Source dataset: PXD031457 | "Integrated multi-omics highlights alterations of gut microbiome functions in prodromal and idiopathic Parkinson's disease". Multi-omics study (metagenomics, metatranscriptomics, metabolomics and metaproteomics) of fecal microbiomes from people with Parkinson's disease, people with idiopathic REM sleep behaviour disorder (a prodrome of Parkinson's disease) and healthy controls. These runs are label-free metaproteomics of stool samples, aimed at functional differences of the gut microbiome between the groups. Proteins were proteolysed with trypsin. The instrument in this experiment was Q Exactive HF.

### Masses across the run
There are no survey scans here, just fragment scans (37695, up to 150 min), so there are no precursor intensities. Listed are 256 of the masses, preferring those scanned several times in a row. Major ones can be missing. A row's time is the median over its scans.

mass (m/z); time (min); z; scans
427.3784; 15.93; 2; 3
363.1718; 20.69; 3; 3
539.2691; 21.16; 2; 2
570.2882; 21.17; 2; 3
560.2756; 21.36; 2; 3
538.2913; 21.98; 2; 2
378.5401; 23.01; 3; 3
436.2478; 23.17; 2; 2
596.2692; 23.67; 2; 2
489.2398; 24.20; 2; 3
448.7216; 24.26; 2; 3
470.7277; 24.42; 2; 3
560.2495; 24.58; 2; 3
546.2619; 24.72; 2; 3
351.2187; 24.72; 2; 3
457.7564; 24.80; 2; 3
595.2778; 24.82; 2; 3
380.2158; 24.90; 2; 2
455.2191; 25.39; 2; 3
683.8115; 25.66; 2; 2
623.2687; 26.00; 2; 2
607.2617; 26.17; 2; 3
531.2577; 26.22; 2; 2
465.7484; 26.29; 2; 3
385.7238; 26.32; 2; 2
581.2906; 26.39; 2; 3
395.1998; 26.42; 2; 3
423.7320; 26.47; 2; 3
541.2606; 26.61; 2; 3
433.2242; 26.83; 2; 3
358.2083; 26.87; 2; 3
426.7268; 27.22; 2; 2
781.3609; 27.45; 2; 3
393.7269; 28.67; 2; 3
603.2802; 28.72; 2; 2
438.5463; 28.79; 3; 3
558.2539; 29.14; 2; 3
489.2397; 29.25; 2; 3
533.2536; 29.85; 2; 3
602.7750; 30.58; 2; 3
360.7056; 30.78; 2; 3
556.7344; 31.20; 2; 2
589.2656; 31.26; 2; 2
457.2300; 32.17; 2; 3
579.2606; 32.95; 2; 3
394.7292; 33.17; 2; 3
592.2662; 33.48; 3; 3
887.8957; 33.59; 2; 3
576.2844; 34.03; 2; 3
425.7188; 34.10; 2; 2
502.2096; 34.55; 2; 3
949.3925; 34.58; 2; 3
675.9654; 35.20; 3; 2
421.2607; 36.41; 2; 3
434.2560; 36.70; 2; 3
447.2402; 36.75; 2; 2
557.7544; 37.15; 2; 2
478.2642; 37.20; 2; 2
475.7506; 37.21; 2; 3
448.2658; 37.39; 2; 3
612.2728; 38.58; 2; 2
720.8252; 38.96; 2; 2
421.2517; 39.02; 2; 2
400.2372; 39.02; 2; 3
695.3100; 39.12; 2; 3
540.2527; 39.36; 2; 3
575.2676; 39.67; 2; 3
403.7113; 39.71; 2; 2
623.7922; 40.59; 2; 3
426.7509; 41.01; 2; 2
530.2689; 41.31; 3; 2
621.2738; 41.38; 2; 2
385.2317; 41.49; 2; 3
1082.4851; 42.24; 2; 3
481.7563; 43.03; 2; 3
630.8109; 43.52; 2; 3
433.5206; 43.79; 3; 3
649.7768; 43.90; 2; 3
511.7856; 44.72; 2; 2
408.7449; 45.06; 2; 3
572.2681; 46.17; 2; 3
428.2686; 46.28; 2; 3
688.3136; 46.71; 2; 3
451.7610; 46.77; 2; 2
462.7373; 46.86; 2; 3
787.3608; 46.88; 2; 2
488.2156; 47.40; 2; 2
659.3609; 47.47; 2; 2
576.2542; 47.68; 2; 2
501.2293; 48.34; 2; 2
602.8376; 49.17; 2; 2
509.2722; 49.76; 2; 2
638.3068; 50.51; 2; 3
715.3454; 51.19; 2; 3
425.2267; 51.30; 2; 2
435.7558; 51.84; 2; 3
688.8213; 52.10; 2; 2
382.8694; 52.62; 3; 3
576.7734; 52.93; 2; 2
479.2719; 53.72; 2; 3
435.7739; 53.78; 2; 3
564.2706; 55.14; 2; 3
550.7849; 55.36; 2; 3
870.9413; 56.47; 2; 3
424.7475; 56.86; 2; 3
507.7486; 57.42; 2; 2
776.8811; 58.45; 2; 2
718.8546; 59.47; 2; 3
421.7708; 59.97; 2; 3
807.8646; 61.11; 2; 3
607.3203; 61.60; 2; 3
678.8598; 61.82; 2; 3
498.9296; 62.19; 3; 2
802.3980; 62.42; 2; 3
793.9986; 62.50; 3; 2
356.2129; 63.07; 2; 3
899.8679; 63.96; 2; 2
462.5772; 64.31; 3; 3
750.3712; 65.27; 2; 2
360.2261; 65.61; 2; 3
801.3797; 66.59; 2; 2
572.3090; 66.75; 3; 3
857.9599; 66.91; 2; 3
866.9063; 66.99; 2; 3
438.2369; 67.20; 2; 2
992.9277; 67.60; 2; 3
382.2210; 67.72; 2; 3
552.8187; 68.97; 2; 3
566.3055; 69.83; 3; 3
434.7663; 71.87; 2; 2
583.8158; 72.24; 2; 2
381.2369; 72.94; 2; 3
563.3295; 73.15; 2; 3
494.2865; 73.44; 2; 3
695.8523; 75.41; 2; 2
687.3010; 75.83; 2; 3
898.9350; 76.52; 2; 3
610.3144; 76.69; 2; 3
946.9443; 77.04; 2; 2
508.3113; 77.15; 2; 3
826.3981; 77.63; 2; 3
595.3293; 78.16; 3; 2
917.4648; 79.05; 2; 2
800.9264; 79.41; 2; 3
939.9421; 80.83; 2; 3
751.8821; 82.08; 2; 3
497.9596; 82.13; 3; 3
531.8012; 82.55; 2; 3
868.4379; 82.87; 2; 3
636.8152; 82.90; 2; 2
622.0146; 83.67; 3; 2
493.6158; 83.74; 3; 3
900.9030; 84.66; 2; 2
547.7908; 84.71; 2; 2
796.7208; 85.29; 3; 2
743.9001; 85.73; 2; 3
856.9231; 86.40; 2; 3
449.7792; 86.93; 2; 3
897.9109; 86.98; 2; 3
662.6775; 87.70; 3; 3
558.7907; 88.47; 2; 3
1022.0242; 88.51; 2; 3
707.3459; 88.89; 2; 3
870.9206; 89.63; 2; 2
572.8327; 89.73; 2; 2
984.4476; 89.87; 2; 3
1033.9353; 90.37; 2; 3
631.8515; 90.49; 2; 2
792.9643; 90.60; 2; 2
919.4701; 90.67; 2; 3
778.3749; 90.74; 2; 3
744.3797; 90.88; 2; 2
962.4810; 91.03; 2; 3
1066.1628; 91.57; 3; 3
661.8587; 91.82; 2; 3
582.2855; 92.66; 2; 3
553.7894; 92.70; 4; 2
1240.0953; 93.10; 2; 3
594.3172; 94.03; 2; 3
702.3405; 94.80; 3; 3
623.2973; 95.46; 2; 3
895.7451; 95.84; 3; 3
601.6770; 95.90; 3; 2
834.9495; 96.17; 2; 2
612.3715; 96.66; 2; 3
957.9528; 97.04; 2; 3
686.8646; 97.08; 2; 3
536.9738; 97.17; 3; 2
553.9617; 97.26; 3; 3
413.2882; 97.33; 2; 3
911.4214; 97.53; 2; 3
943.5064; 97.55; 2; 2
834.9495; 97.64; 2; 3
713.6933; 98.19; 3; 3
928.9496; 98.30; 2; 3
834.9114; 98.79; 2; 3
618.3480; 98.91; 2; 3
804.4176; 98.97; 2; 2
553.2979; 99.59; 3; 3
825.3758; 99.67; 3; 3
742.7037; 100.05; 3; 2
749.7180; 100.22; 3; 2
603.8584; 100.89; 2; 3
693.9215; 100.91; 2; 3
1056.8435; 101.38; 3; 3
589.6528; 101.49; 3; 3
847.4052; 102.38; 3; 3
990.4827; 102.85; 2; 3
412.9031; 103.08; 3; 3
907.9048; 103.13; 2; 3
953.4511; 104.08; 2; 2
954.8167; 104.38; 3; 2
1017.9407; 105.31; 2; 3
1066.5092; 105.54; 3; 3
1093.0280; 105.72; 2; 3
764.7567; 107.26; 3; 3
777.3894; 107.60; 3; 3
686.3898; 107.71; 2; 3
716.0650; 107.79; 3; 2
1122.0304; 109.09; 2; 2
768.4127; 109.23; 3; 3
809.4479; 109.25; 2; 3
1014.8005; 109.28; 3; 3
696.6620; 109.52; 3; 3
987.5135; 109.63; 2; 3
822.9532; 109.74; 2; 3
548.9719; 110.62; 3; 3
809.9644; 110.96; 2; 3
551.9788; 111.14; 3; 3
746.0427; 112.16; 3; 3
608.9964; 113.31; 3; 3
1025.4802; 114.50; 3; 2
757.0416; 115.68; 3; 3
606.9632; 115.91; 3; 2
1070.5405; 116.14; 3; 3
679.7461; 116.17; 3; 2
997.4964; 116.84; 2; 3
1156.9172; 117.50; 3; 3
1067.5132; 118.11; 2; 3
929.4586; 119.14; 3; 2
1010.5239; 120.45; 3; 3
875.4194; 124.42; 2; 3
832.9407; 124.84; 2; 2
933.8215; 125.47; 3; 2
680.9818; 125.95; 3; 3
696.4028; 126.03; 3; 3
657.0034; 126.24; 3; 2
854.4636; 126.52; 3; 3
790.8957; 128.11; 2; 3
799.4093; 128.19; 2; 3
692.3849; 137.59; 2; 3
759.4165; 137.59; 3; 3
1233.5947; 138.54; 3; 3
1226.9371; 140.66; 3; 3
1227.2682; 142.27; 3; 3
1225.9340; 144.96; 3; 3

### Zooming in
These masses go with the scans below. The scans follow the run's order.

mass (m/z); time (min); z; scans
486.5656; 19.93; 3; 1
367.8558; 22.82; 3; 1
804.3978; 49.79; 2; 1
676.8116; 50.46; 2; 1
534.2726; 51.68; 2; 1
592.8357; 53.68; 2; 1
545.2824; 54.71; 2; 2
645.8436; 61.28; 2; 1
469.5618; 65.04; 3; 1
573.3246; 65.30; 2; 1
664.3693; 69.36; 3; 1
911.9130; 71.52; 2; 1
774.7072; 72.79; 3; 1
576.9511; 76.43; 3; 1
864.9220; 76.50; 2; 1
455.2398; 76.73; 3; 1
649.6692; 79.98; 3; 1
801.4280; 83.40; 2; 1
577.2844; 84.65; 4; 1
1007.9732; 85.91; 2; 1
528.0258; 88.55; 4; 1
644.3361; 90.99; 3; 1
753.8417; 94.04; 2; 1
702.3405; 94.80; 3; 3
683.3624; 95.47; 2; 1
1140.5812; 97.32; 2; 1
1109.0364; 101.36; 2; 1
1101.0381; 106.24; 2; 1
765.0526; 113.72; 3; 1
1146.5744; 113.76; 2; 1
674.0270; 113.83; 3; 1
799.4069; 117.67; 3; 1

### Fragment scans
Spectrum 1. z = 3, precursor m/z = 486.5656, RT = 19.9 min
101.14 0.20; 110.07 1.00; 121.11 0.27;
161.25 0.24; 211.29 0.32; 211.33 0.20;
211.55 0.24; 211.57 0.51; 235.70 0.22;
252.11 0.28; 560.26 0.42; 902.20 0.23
Fragment matches: 110.07 immonium H, 252.11 b2, 560.26 y4
Leading candidate: NHALNPNHPC[Carbamidomethyl]QR
Assignment confidence: 0.60
Other contenders: anything else, 0.40

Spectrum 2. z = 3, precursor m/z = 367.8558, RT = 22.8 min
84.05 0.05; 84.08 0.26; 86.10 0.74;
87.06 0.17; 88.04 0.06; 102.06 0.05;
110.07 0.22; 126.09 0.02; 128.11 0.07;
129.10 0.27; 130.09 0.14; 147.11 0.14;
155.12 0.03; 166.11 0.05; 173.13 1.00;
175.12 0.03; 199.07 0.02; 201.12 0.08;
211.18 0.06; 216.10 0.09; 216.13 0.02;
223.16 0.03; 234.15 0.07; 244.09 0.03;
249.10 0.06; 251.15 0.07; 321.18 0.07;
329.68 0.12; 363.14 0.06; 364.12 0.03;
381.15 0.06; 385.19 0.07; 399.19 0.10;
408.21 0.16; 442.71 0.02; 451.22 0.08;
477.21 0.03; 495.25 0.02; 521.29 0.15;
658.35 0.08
Fragment matches: 84.05 immonium E-18, 84.08 immonium K-17, 86.10 immonium L/I, 87.06 immonium N, 102.06 immonium E, 110.07 immonium H, 129.10 y1-18, 130.09 y1-17, 147.11 y1, 173.13 a2, 201.12 b2, 216.10 int. NE-28, 216.13 y2-18, 223.16 int. HL-28, 234.15 y2, 244.09 int. NE, 251.15 int. HL, 321.18 y3, 329.68 y6^2+, 363.14 int. NEH-18, 381.15 int. NEH, 385.19 y7-18^2+, 408.21 y4, 442.71 y8-17^2+, 451.22 y8^2+, 521.29 y5, 658.35 y6
Leading candidate: SLNEHLSSSK
Assignment confidence: 0.99

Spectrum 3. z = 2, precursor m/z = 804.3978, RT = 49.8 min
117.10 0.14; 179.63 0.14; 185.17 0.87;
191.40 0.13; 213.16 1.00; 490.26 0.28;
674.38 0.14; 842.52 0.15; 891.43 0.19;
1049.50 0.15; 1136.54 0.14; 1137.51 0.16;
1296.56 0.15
Fragment matches: 185.17 a2, 213.16 b2, 490.26 y5, 674.38 y7, 891.43 y9, 1049.50 y11, 1136.54 y12, 1296.56 y13
Leading candidate: VLVC[Carbamidomethyl]SGTGC[Carbamidomethyl]IASGAQK
Assignment confidence: 0.90

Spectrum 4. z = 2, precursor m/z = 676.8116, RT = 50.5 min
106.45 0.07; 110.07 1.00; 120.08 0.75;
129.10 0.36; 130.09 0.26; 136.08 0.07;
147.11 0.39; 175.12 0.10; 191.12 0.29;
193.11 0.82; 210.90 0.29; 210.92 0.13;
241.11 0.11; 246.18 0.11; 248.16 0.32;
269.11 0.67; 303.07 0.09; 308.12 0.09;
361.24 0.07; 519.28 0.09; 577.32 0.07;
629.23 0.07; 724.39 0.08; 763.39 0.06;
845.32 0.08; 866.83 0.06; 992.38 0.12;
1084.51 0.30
Fragment matches: 110.07 immonium H, 120.08 immonium F, 129.10 y1-18, 130.09 y1-17, 147.11 y1, 241.11 a2, 248.16 y2, 269.11 b2, 361.24 y3, 577.32 y5, 629.23 b6, 724.39 y6, 845.32 b8-18, 992.38 b9, 1084.51 y10
Leading candidate: HMTGSDFSEITK
Assignment confidence: 0.99

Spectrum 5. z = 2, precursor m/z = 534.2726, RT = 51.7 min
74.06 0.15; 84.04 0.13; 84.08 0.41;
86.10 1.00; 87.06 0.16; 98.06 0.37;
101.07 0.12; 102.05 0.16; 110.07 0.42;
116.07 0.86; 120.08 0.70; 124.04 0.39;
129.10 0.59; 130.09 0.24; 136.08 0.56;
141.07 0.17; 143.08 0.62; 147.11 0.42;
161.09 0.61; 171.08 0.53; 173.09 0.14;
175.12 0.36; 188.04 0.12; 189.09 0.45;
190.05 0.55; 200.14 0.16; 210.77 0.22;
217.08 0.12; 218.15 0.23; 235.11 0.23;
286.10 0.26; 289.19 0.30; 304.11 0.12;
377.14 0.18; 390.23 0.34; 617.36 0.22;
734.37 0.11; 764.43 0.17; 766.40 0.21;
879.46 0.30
Fragment matches: 74.06 immonium T, 84.08 immonium K-17, 86.10 immonium L/I, 87.06 immonium N, 120.08 immonium F, 129.10 y1-18, 130.09 y1-17, 143.08 int. AA, 147.11 y1, 161.09 a2, 171.08 b2-18, 173.09 int. TA, 189.09 b2, 200.14 y2-18, 217.08 int. TD, 218.15 y2, 286.10 b3-18, 289.19 y3, 304.11 b3, 377.14 int. DFN, 390.23 y4, 617.36 y6, 764.43 y7, 879.46 y8
Leading candidate: STDFNLTAAK
Assignment confidence: 0.99

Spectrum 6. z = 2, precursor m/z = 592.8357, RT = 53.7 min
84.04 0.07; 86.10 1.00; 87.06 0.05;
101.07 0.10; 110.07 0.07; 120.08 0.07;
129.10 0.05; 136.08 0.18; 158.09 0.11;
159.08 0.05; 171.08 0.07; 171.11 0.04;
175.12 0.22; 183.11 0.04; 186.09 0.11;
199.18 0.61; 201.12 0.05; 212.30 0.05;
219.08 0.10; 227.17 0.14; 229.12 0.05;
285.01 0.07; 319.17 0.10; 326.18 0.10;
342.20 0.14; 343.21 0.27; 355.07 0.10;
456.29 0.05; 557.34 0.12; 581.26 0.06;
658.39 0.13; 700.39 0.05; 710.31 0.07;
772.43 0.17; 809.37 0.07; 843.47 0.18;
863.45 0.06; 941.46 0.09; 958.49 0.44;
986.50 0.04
Fragment matches: 86.10 immonium L/I, 87.06 immonium N, 158.09 y1-17, 175.12 y1, 186.09 int. AN, 199.18 a2, 201.12 int. ID-28, 227.17 b2, 229.12 int. ID, 326.18 y3-17, 342.20 b3, 343.21 y3, 456.29 y4, 557.34 y5, 658.39 y6, 772.43 y7, 843.47 y8, 941.46 y9-17, 958.49 y9
Leading candidate: LIDANTTIPAR
Assignment confidence: 0.99

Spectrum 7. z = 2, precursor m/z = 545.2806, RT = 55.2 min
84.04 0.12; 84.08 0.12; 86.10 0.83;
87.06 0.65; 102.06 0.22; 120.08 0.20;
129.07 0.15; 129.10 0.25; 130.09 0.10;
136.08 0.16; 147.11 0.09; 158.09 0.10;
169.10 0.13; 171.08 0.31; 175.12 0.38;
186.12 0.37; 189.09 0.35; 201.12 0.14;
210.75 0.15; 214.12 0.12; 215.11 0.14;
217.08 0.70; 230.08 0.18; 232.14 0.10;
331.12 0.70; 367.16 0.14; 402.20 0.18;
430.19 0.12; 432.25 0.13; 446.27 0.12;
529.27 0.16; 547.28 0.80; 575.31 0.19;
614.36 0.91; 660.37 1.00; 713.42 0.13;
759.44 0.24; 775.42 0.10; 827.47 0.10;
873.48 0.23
Fragment matches: 84.04 immonium E-18, 86.10 immonium L/I, 87.06 immonium N, 102.06 a1, 158.09 y1-17, 175.12 y1, 186.12 int. NV-28, 189.09 a2, 201.12 int. LS, 214.12 int. NV, 215.11 y2-17, 217.08 b2, 232.14 y2, 331.12 b3, 402.20 a4, 430.19 b4, 432.25 y4, 660.37 y6, 759.44 y7, 873.48 y8
Leading candidate: ESNVDLSIGR
Assignment confidence: 0.35
Other contenders: ESNDVLSIGR, 0.25; anything else, 0.40

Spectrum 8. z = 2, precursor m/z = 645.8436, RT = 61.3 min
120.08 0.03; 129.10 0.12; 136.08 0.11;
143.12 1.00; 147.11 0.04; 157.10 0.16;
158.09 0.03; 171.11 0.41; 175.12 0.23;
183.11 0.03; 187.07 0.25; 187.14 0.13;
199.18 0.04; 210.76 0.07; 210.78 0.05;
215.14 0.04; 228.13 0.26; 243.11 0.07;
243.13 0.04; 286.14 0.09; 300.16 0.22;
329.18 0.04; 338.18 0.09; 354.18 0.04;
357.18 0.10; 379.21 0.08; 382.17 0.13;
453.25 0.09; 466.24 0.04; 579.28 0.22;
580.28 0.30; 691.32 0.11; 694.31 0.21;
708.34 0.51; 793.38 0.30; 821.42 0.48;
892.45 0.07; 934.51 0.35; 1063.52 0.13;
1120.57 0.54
Fragment matches: 129.10 int. VG-28, 136.08 immonium Y, 143.12 a2, 157.10 int. VG, 158.09 y1-17, 171.11 b2, 175.12 y1, 187.07 int. GE, 215.14 int. EL-28, 228.13 b3, 243.11 int. QN, 243.13 int. EL, 286.14 int. VGE, 300.16 int. GEL, 329.18 a4, 338.18 y2, 357.18 b4, 466.24 y3, 580.28 y4, 691.32 y5-17, 708.34 y5, 821.42 y6, 934.51 y7, 1120.57 y9
Leading candidate: AVGELLQNQYR
Assignment confidence: 0.99

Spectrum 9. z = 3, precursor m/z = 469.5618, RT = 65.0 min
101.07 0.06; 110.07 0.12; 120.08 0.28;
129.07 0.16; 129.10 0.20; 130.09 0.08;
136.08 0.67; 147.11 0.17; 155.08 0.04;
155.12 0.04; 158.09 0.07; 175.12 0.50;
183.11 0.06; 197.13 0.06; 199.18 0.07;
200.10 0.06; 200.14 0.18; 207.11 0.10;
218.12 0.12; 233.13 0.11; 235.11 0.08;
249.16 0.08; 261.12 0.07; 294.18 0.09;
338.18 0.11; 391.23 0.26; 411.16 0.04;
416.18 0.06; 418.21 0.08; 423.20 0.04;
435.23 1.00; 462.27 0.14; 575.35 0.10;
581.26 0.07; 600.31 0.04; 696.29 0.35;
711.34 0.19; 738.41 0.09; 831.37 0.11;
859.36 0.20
Fragment matches: -
Leading candidate: no confident match

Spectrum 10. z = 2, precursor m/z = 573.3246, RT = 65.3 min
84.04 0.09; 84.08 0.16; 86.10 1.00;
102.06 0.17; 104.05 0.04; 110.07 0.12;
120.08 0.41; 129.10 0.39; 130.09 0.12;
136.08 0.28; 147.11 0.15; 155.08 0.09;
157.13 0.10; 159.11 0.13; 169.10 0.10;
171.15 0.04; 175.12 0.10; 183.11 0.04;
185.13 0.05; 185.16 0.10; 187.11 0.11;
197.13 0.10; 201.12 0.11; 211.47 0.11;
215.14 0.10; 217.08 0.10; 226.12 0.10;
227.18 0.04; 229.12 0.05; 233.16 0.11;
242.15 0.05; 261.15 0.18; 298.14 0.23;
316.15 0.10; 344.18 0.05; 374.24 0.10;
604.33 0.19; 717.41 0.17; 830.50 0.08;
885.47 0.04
Fragment matches: 84.04 immonium E-18, 84.08 immonium K-17, 86.10 immonium L/I, 102.06 immonium E, 129.10 y1-18, 130.09 y1-17, 147.11 y1, 159.11 a2, 169.10 b2-18, 187.11 b2, 197.13 int. IT-18, 215.14 int. IT, 217.08 int. SE, 227.18 int. II, 261.15 y2, 298.14 b3-18, 316.15 b3, 344.18 int. ITE, 374.24 y3, 604.33 y5, 717.41 y6, 830.50 y7
Leading candidate: VSEIITELNK
Assignment confidence: 0.95

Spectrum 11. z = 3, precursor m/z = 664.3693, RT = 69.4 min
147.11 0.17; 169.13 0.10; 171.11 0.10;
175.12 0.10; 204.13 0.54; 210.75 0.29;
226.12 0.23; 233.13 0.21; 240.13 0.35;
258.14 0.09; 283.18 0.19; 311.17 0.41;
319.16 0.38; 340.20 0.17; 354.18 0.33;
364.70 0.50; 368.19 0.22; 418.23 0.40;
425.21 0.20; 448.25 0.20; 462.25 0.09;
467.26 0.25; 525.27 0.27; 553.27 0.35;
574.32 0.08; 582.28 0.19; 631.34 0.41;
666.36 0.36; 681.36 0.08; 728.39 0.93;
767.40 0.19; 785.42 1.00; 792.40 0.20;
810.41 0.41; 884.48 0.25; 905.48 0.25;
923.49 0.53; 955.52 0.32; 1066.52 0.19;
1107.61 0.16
Fragment matches: 147.11 y1, 171.11 int. AV, 204.13 y2, 226.12 int. PQ, 240.13 b2-18, 258.14 b2, 311.17 int. VGPG, 319.16 y3, 354.18 int. PQQ, 364.70 y8^2+, 418.23 y4, 425.21 int. PQQA, 462.25 b8^2+, 525.27 int. PGGVVD, 553.27 int. PQQAQ, 574.32 y6, 631.34 y7, 666.36 int. PQQAQI, 728.39 y8, 767.40 y9-18, 785.42 y9, 792.40 b7-18, 810.41 b7, 884.48 y10, 905.48 b8-18, 923.49 b8, 955.52 y11, 1107.61 b10
Leading candidate: EKPQQAQIIAVGPGGVVDGK
Assignment confidence: 0.99

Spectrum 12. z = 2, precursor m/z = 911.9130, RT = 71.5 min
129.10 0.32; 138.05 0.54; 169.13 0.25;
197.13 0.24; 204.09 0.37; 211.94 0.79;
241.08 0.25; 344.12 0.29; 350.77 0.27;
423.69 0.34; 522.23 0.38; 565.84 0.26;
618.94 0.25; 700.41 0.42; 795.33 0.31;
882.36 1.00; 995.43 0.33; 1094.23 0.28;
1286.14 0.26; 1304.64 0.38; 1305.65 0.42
Fragment matches: 129.10 y1-18, 522.23 y5, 795.33 y8, 882.36 y9, 995.43 y10, 1304.64 y13, 1305.65 y13 isotope
Leading candidate: EMEEPVLLSGTDGC[Carbamidomethyl]GTK
Assignment confidence: 0.90

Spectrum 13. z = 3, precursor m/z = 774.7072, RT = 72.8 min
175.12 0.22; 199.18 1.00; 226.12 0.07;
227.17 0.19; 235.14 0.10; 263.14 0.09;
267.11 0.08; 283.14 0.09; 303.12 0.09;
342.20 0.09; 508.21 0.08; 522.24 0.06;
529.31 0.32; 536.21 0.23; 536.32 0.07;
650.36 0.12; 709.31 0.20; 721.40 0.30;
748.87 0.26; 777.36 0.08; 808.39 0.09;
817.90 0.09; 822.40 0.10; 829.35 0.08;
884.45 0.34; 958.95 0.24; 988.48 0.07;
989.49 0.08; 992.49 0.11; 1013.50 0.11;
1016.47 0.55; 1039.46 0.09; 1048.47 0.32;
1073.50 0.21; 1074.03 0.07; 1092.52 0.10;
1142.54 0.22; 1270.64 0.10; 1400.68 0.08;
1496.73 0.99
Fragment matches: 175.12 y1, 199.18 a2, 227.17 b2, 267.11 int. EH, 342.20 b3, 536.32 y4, 650.36 y5, 721.40 y6, 748.87 y12^2+, 808.39 y13-18^2+, 884.45 y7, 1013.50 y8, 1016.47 y17-64^2+, 1039.46 y17-18^2+, 1048.47 y17^2+, 1142.54 y9, 1270.64 y10, 1496.73 y12
Leading candidate: LIDAM[Oxidation]EHPEKEEYANFTIR
Assignment confidence: 0.99

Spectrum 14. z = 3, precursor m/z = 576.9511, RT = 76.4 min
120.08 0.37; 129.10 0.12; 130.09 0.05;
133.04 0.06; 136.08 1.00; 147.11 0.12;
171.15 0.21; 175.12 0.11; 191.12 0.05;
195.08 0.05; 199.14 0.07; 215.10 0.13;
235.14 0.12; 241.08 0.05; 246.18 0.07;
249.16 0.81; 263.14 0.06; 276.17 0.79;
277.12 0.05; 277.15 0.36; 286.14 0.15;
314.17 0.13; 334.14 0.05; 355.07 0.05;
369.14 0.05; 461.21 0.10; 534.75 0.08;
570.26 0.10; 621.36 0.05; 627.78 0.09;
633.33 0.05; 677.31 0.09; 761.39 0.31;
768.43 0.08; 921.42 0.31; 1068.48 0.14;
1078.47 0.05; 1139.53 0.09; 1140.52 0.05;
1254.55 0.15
Fragment matches: 120.08 immonium F, 133.04 immonium C(cam), 136.08 immonium Y, 171.15 int. VV-28, 175.12 y1, 199.14 int. VV, 215.10 int. VD, 235.14 int. YV-28, 249.16 a2, 263.14 int. YV, 276.17 y2, 277.15 b2, 286.14 int. VDA, 314.17 int. VVD, 334.14 int. DAF, 461.21 y8^2+, 534.75 y9^2+, 570.26 y10^2+, 627.78 y11^2+, 633.33 y5, 677.31 y12^2+, 761.39 y7, 921.42 y8, 1068.48 y9, 1139.53 y10, 1254.55 y11
Leading candidate: LYVVDAFC[Carbamidomethyl]GANKDTR
Assignment confidence: 0.99

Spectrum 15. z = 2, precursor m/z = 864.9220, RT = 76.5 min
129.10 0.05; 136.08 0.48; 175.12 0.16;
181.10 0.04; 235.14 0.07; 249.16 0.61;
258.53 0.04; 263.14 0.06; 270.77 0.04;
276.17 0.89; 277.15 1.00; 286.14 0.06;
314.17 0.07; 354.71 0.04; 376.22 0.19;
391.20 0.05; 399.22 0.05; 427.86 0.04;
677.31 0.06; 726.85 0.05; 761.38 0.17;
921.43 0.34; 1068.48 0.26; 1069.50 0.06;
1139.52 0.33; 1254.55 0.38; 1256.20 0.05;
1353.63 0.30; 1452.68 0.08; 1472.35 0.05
The same neutral mass as scan 14, in a different charge state and at about the same time. Recurring here: that scan's y1, y2, y7, y8, y9, y10, y11 and y12^2+.
Fragment matches: 136.08 immonium Y, 175.12 y1, 235.14 int. YV-28, 249.16 a2, 263.14 int. YV, 276.17 y2, 277.15 b2, 286.14 int. VDA, 314.17 int. VVD, 376.22 b3, 391.20 y3, 677.31 y12^2+, 726.85 y13^2+, 761.38 y7, 921.43 y8, 1068.48 y9, 1139.52 y10, 1254.55 y11, 1353.63 y12, 1452.68 y13
Leading candidate: LYVVDAFC[Carbamidomethyl]GANKDTR
Assignment confidence: 0.99

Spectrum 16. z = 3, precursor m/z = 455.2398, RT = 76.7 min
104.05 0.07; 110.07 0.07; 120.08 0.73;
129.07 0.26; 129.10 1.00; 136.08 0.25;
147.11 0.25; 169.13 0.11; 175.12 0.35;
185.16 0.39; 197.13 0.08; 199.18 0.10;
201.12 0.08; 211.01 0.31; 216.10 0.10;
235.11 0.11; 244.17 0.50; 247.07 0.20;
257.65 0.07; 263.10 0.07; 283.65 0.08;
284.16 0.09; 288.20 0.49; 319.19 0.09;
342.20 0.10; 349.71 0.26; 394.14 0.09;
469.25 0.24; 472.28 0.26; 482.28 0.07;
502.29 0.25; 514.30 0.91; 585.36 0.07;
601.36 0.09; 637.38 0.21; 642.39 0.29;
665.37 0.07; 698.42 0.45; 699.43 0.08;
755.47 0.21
Fragment matches: 104.05 immonium M, 120.08 immonium F, 175.12 y1, 216.10 b2, 257.65 y4^2+, 288.20 y2, 394.14 int. MDF, 514.30 y4, 642.39 y5, 755.47 y6
Leading candidate: TNMDFLKPEIR
Assignment confidence: 0.99

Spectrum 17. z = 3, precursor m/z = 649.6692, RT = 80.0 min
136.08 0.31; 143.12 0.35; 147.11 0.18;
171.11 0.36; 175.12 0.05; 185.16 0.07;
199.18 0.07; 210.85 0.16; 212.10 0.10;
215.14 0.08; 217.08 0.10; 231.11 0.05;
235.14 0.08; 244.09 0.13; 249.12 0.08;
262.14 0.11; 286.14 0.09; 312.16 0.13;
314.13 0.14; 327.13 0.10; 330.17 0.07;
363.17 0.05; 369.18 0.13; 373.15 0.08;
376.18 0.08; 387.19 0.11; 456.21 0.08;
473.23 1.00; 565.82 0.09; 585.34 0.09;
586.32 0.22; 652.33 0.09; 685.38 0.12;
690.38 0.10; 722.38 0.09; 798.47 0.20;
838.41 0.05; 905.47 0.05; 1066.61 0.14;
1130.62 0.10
Fragment matches: 143.12 a2, 147.11 y1, 171.11 b2, 244.09 int. GAD, 314.13 int. PTD, 565.82 y10^2+, 690.38 y13-64^2+, 722.38 y13^2+, 905.47 y8, 1130.62 y10
Leading candidate: IGADFPTDPKEQLM[Oxidation]GAIK
Assignment confidence: 0.90

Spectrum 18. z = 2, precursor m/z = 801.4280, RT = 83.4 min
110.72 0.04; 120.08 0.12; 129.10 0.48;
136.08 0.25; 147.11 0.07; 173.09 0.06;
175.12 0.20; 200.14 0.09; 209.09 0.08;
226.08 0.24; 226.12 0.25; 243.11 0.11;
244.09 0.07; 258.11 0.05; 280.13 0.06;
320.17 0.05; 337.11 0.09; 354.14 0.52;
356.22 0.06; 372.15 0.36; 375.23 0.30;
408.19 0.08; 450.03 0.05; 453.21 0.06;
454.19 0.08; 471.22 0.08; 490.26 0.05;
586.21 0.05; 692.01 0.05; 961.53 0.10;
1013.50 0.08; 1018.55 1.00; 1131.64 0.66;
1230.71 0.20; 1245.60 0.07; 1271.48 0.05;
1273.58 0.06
Fragment matches: 175.12 y1, 226.08 b2-18, 243.11 int. NQ, 244.09 b2, 354.14 b3-18, 372.15 b3, 375.23 y3, 453.21 b4-18, 454.19 b4-17, 471.22 b4, 490.26 y4, 961.53 y9, 1018.55 y10, 1131.64 y11, 1230.71 y12
Leading candidate: ENQVIGSGTLLDTVR
Assignment confidence: 0.99

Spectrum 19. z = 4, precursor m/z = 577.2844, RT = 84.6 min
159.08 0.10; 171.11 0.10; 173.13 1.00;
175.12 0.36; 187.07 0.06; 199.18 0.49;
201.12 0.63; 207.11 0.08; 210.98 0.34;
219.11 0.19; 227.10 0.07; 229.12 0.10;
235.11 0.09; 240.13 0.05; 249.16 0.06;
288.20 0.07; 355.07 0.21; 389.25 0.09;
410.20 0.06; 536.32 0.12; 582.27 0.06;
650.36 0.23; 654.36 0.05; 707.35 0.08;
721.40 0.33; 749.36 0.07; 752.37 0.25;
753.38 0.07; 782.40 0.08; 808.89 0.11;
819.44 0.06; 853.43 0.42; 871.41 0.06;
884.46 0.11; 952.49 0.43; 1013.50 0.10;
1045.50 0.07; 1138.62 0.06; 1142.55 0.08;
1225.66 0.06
Compared with scan 13, the neutral mass is about 15.99 Da lighter. The peaks in common include scan 13's y1, y4, y5, y6, y7, y8 and y9.
Fragment matches: 175.12 y1, 199.18 a2, 288.20 y2, 389.25 y3, 536.32 y4, 650.36 y5, 721.40 y6, 808.89 y13-17^2+, 884.46 y7, 1013.50 y8, 1142.55 y9
Leading candidate: LIDAMEHPEKEEYANFTIR
Assignment confidence: 0.99
Likely also present: TVVTGIEMFR [z=2] - 201.12 b2, 582.27 y4, 752.37 y6, 853.43 y7, 952.49 y8

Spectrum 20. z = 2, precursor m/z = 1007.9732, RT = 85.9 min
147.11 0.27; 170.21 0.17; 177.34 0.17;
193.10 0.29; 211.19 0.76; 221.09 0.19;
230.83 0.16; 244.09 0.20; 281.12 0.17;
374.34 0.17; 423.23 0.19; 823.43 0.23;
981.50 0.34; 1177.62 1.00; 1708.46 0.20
Fragment matches: 147.11 y1, 193.10 a2, 221.09 b2, 244.09 int. DQ, 423.23 y3, 823.43 y7, 981.50 y9, 1177.62 y11
Leading candidate: GYEDQSSAPVGTGPFVFEK
Assignment confidence: 0.90

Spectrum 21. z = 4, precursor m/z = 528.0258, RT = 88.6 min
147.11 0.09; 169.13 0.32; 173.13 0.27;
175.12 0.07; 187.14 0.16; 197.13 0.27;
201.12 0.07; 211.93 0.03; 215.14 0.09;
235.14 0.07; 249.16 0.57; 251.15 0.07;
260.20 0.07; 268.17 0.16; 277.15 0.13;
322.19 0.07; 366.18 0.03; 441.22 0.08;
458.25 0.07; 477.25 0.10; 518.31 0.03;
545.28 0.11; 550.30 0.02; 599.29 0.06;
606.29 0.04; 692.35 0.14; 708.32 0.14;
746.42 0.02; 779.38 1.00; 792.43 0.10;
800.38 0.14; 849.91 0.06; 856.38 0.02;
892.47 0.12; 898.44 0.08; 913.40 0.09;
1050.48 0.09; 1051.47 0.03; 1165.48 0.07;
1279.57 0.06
Fragment matches: 147.11 y1, 187.14 a2, 197.13 b2-18, 215.14 b2, 260.20 y2, 268.17 int. PVA, 322.19 int. ALH, 366.18 int. HLD, 477.25 y4, 518.31 int. PVALH, 599.29 y16^3+, 606.29 y5, 708.32 y12^2+, 800.38 y14^2+, 849.91 y15^2+, 856.38 y7, 898.44 y16^2+, 913.40 y8, 1050.48 y9, 1165.48 y10
Leading candidate: ITVPVALHLDHGSYEGC[Carbamidomethyl]LK
Assignment confidence: 0.99

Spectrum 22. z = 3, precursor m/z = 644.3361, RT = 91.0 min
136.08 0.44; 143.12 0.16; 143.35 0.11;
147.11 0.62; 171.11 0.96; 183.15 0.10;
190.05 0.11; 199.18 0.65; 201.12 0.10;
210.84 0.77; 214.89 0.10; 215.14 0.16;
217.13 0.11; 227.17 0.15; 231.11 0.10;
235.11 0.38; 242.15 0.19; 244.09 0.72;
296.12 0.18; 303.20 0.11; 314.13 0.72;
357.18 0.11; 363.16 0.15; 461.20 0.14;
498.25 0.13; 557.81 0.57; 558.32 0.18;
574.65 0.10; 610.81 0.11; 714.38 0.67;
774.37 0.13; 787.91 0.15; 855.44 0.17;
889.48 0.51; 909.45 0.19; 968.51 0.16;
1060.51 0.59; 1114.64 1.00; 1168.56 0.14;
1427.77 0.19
Against scan 17, the neutral mass is about 16.00 Da lighter. The peaks in common include that scan's b2 and y1. Moved by the same mass, divided by the ion's charge: that scan's y8 to 889.48, y10 to 1114.64, y10^2+ to 557.81, y13^2+ to 714.38.
Fragment matches: 143.12 a2, 147.11 y1, 171.11 b2, 242.15 b3, 244.09 int. GAD, 296.12 int. PTD-18, 314.13 int. PTD, 357.18 b4, 461.20 int. DFPT, 557.81 y10^2+, 714.38 y13^2+, 787.91 y14^2+, 889.48 y8, 909.45 y17^2+, 1114.64 y10, 1427.77 y13
Leading candidate: IGADFPTDPKEQLMGAIK
Assignment confidence: 0.90

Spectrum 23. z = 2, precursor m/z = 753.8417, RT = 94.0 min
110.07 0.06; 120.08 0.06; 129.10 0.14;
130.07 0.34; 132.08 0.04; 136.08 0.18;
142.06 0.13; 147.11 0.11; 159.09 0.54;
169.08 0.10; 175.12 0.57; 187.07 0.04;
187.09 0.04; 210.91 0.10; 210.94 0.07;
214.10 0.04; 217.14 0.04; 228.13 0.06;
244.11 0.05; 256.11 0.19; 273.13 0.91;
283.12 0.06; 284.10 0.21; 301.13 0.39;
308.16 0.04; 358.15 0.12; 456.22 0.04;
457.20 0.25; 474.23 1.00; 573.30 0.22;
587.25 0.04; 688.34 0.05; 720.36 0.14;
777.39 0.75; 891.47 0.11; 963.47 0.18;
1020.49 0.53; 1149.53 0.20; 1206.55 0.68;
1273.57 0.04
Fragment matches: 120.08 immonium F, 159.09 immonium W, 175.12 y1, 187.07 int. GE, 244.11 int. WG, 273.13 a2, 283.12 b2-18, 284.10 b2-17, 301.13 b2, 358.15 b3, 456.22 y4-18, 457.20 y4-17, 474.23 y4, 573.30 y5, 720.36 y6, 777.39 y7, 963.47 y8, 1020.49 y9, 1149.53 y10, 1206.55 y11
Leading candidate: NWGEGWGFVPSDR
Assignment confidence: 0.99

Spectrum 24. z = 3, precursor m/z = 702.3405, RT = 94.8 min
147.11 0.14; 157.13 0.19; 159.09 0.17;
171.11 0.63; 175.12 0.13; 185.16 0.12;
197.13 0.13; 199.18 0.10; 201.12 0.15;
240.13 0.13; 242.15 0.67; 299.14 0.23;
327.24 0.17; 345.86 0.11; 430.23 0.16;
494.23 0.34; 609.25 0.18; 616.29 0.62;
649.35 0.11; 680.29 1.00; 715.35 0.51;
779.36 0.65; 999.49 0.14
Fragment matches: 147.11 y1, 171.11 b2, 201.12 int. IS, 242.15 b3, 430.23 y4-64, 494.23 y4, 609.25 y5, 616.29 y6-64, 680.29 y6, 715.35 y7-64, 779.36 y7
Leading candidate: VAAISAGDEEVGNLVADAM[Oxidation]EK
Assignment confidence: 0.90

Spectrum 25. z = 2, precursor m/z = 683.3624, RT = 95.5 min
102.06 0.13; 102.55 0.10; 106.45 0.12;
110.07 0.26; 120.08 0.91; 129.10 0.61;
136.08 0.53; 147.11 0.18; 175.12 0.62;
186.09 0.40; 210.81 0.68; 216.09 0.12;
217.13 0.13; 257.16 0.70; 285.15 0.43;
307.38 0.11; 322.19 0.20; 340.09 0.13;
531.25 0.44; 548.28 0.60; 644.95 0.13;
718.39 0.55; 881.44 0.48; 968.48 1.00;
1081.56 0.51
Fragment matches: 102.06 immonium E, 120.08 immonium F, 136.08 immonium Y, 175.12 y1, 186.09 b3, 257.16 a4, 285.15 b4, 322.19 y2, 531.25 y4-17, 548.28 y4, 718.39 y6, 881.44 y7, 968.48 y8, 1081.56 y9
Leading candidate: AGGVLSYGIPEFR
Assignment confidence: 0.99

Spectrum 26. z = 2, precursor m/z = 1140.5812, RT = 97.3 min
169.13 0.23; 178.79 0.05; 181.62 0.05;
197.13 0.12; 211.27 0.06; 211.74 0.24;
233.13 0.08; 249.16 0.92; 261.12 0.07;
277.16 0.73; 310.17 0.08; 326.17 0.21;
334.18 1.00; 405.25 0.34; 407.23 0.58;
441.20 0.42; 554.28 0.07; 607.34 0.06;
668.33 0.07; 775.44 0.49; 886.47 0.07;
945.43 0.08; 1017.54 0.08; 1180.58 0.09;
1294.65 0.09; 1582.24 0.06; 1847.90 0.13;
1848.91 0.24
Fragment matches: 169.13 int. VP-28, 197.13 int. VP, 233.13 int. PY-28, 249.16 a2, 261.12 int. PY, 277.16 b2, 310.17 y2, 326.17 int. PVE, 334.18 b3, 407.23 y3, 441.20 int. PVED, 554.28 int. PVEDI, 607.34 y5, 668.33 int. PVEDIN, 775.44 y7, 886.47 y8-17, 1017.54 y9, 1180.58 y10, 1294.65 y11, 1847.90 y16, 1848.91 y16 isotope
Leading candidate: YIGVPVEDINYNQPASLPYK
Assignment confidence: 0.99

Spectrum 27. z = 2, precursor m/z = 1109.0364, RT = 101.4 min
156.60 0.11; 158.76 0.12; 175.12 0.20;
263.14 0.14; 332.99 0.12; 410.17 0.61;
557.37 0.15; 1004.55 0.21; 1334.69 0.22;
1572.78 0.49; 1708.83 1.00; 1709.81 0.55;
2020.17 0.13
Fragment matches: 175.12 y1, 263.14 b2, 410.17 b3, 557.37 y5, 1004.55 y9, 1334.69 y12, 1708.83 y15
Leading candidate: VYM[Oxidation]VPNYSNEFGQDVLAVR
Assignment confidence: 0.90

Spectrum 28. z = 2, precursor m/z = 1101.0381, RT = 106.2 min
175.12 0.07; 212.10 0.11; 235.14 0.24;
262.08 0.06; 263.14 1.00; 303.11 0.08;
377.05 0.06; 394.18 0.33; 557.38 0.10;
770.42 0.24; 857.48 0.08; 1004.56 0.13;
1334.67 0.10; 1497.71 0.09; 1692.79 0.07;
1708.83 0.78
Relative to scan 27, the neutral mass is about 16.00 Da lighter. Shared peaks include scan 27's b2, y1, y5, y9, y12 and y15. Shifted by that mass: scan 27's b3 to 394.18.
Fragment matches: 175.12 y1, 212.10 int. PN, 235.14 a2, 263.14 b2, 394.18 b3, 557.38 y5, 857.48 y8, 1004.56 y9, 1334.67 y12, 1497.71 y13, 1708.83 y15
Leading candidate: VYMVPNYSNEFGQDVLAVR
Assignment confidence: 0.99

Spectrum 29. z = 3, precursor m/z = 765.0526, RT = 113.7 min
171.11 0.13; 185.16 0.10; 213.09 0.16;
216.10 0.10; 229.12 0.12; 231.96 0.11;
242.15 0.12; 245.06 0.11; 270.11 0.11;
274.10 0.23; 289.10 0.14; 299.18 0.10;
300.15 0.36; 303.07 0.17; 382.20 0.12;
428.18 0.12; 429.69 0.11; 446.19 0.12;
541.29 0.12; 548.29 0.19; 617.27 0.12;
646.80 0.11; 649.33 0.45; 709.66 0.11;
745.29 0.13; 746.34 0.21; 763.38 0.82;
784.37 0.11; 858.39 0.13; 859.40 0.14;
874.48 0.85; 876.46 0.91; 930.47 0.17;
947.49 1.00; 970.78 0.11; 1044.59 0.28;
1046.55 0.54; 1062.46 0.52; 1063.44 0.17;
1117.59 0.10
Fragment matches: 171.11 int. AV, 216.10 int. NT, 229.12 int. DL, 242.15 int. QI, 274.10 b3, 289.10 int. C[Carbamidomethyl]Q, 300.15 int. IAD, 428.18 b5-18, 446.19 b5, 548.29 y4, 649.33 y5, 745.29 b8-18, 746.34 y6-17, 763.38 y6, 858.39 b9-18, 859.40 b9-18 isotope, 876.46 y7, 930.47 y8-17, 947.49 y8, 1046.55 y9, 1062.46 b11, 1117.59 y10
Leading candidate: SGETADTTIADLAVALNTC[Carbamidomethyl]QIK selected as M+1
Assignment confidence: 0.90

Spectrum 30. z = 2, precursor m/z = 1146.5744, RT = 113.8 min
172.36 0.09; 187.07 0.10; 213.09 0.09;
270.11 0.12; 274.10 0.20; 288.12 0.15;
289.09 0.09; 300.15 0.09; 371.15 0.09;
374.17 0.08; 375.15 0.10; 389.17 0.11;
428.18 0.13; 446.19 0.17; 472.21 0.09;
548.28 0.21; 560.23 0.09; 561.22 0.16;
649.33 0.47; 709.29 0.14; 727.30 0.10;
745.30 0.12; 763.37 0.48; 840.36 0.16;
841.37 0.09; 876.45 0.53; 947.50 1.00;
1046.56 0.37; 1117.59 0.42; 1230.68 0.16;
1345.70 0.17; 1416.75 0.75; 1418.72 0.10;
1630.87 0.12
Fragment matches: 187.07 int. GE, 270.11 int. GET-18, 274.10 b3, 288.12 int. GET, 300.15 int. IAD, 375.15 b4, 428.18 b5-18, 446.19 b5, 548.28 y4, 561.22 b6, 649.33 y5, 745.30 b8-18, 763.37 y6, 876.45 y7, 947.50 y8, 1046.56 y9, 1117.59 y10, 1230.68 y11, 1345.70 y12, 1416.75 y13, 1630.87 y15
Leading candidate: SGETADTTIADLAVALNTC[Carbamidomethyl]QIK
Assignment confidence: 0.99

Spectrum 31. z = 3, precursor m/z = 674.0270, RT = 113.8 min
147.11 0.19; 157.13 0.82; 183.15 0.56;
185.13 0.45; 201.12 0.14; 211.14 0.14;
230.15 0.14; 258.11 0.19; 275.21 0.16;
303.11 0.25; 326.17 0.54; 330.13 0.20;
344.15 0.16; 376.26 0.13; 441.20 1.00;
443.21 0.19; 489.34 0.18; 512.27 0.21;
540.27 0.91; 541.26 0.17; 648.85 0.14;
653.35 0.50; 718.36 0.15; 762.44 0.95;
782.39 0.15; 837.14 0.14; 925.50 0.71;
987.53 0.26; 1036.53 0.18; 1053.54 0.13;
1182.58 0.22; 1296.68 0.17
Fragment matches: 147.11 y1, 157.13 a2, 185.13 b2, 275.21 y2, 326.17 int. PLD, 330.13 int. DDV, 344.15 int. LDD, 376.26 y3, 441.20 int. PLDD, 443.21 int. LDDV, 489.34 y4, 540.27 int. PLDDV, 653.35 int. PLDDVL, 762.44 y7, 925.50 y8, 1036.53 y9-17, 1053.54 y9, 1182.58 y10
Leading candidate: LAPLDDVLEQYGSELTKK selected as M+1
Assignment confidence: 0.99

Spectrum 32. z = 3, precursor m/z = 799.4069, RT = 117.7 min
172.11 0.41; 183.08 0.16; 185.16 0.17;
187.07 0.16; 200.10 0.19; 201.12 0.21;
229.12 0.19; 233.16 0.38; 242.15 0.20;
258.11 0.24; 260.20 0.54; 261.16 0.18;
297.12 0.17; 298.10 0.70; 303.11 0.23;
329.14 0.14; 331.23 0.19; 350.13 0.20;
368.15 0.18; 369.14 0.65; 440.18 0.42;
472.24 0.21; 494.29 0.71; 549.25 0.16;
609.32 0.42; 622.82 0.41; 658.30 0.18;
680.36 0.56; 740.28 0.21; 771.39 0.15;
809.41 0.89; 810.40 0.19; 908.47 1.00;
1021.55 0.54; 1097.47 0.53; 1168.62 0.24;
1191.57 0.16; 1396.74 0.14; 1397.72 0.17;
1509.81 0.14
Fragment matches: 172.11 a2, 183.08 b2-17, 187.07 int. AD, 200.10 b2, 201.12 int. ID-28, 229.12 int. ID, 233.16 int. LF-28, 258.11 int. ADA, 260.20 y2, 261.16 int. LF, 297.12 b3-18, 298.10 b3-17, 329.14 int. ADAA, 331.23 y3, 350.13 int. ADY, 368.15 b4-18, 369.14 b4-17, 440.18 b5-17, 472.24 int. DDKI, 494.29 y4, 549.25 b11-17^2+, 609.32 y5, 680.36 y6, 740.28 b8-18, 809.41 y7, 908.47 y8, 1021.55 y9, 1097.47 b11-17, 1168.62 y10, 1396.74 y12, 1509.81 y13
Leading candidate: QADAAADDKIDLFLVEADYALK selected as M+1
Assignment confidence: 0.99

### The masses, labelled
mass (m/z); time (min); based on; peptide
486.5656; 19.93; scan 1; NHALNPNHPC[Carbamidomethyl]QR (uncertain)
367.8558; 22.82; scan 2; SLNEHLSSSK
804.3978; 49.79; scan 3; VLVC[Carbamidomethyl]SGTGC[Carbamidomethyl]IASGAQK
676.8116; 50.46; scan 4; HMTGSDFSEITK
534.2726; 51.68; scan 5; STDFNLTAAK
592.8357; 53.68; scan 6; LIDANTTIPAR
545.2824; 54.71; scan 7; ESNVDLSIGR (only a guess)
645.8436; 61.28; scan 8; AVGELLQNQYR
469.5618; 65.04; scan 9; unassigned
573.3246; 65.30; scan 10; VSEIITELNK
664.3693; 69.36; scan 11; EKPQQAQIIAVGPGGVVDGK
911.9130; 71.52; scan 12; EMEEPVLLSGTDGC[Carbamidomethyl]GTK
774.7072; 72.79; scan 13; LIDAM[Oxidation]EHPEKEEYANFTIR
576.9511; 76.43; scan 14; LYVVDAFC[Carbamidomethyl]GANKDTR
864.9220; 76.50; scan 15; LYVVDAFC[Carbamidomethyl]GANKDTR
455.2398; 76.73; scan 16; TNMDFLKPEIR
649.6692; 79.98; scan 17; IGADFPTDPKEQLM[Oxidation]GAIK
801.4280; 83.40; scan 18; ENQVIGSGTLLDTVR
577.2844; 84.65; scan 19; LIDAMEHPEKEEYANFTIR
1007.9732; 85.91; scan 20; GYEDQSSAPVGTGPFVFEK
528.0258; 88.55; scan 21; ITVPVALHLDHGSYEGC[Carbamidomethyl]LK
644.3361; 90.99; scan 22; IGADFPTDPKEQLMGAIK
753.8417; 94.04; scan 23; NWGEGWGFVPSDR
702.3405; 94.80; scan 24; VAAISAGDEEVGNLVADAM[Oxidation]EK
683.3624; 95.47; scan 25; AGGVLSYGIPEFR
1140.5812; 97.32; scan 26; YIGVPVEDINYNQPASLPYK
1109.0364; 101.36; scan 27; VYM[Oxidation]VPNYSNEFGQDVLAVR
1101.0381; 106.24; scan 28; VYMVPNYSNEFGQDVLAVR
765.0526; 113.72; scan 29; SGETADTTIADLAVALNTC[Carbamidomethyl]QIK selected as M+1
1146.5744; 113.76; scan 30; SGETADTTIADLAVALNTC[Carbamidomethyl]QIK
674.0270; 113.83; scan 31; LAPLDDVLEQYGSELTKK selected as M+1
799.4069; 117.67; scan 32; QADAAADDKIDLFLVEADYALK selected as M+1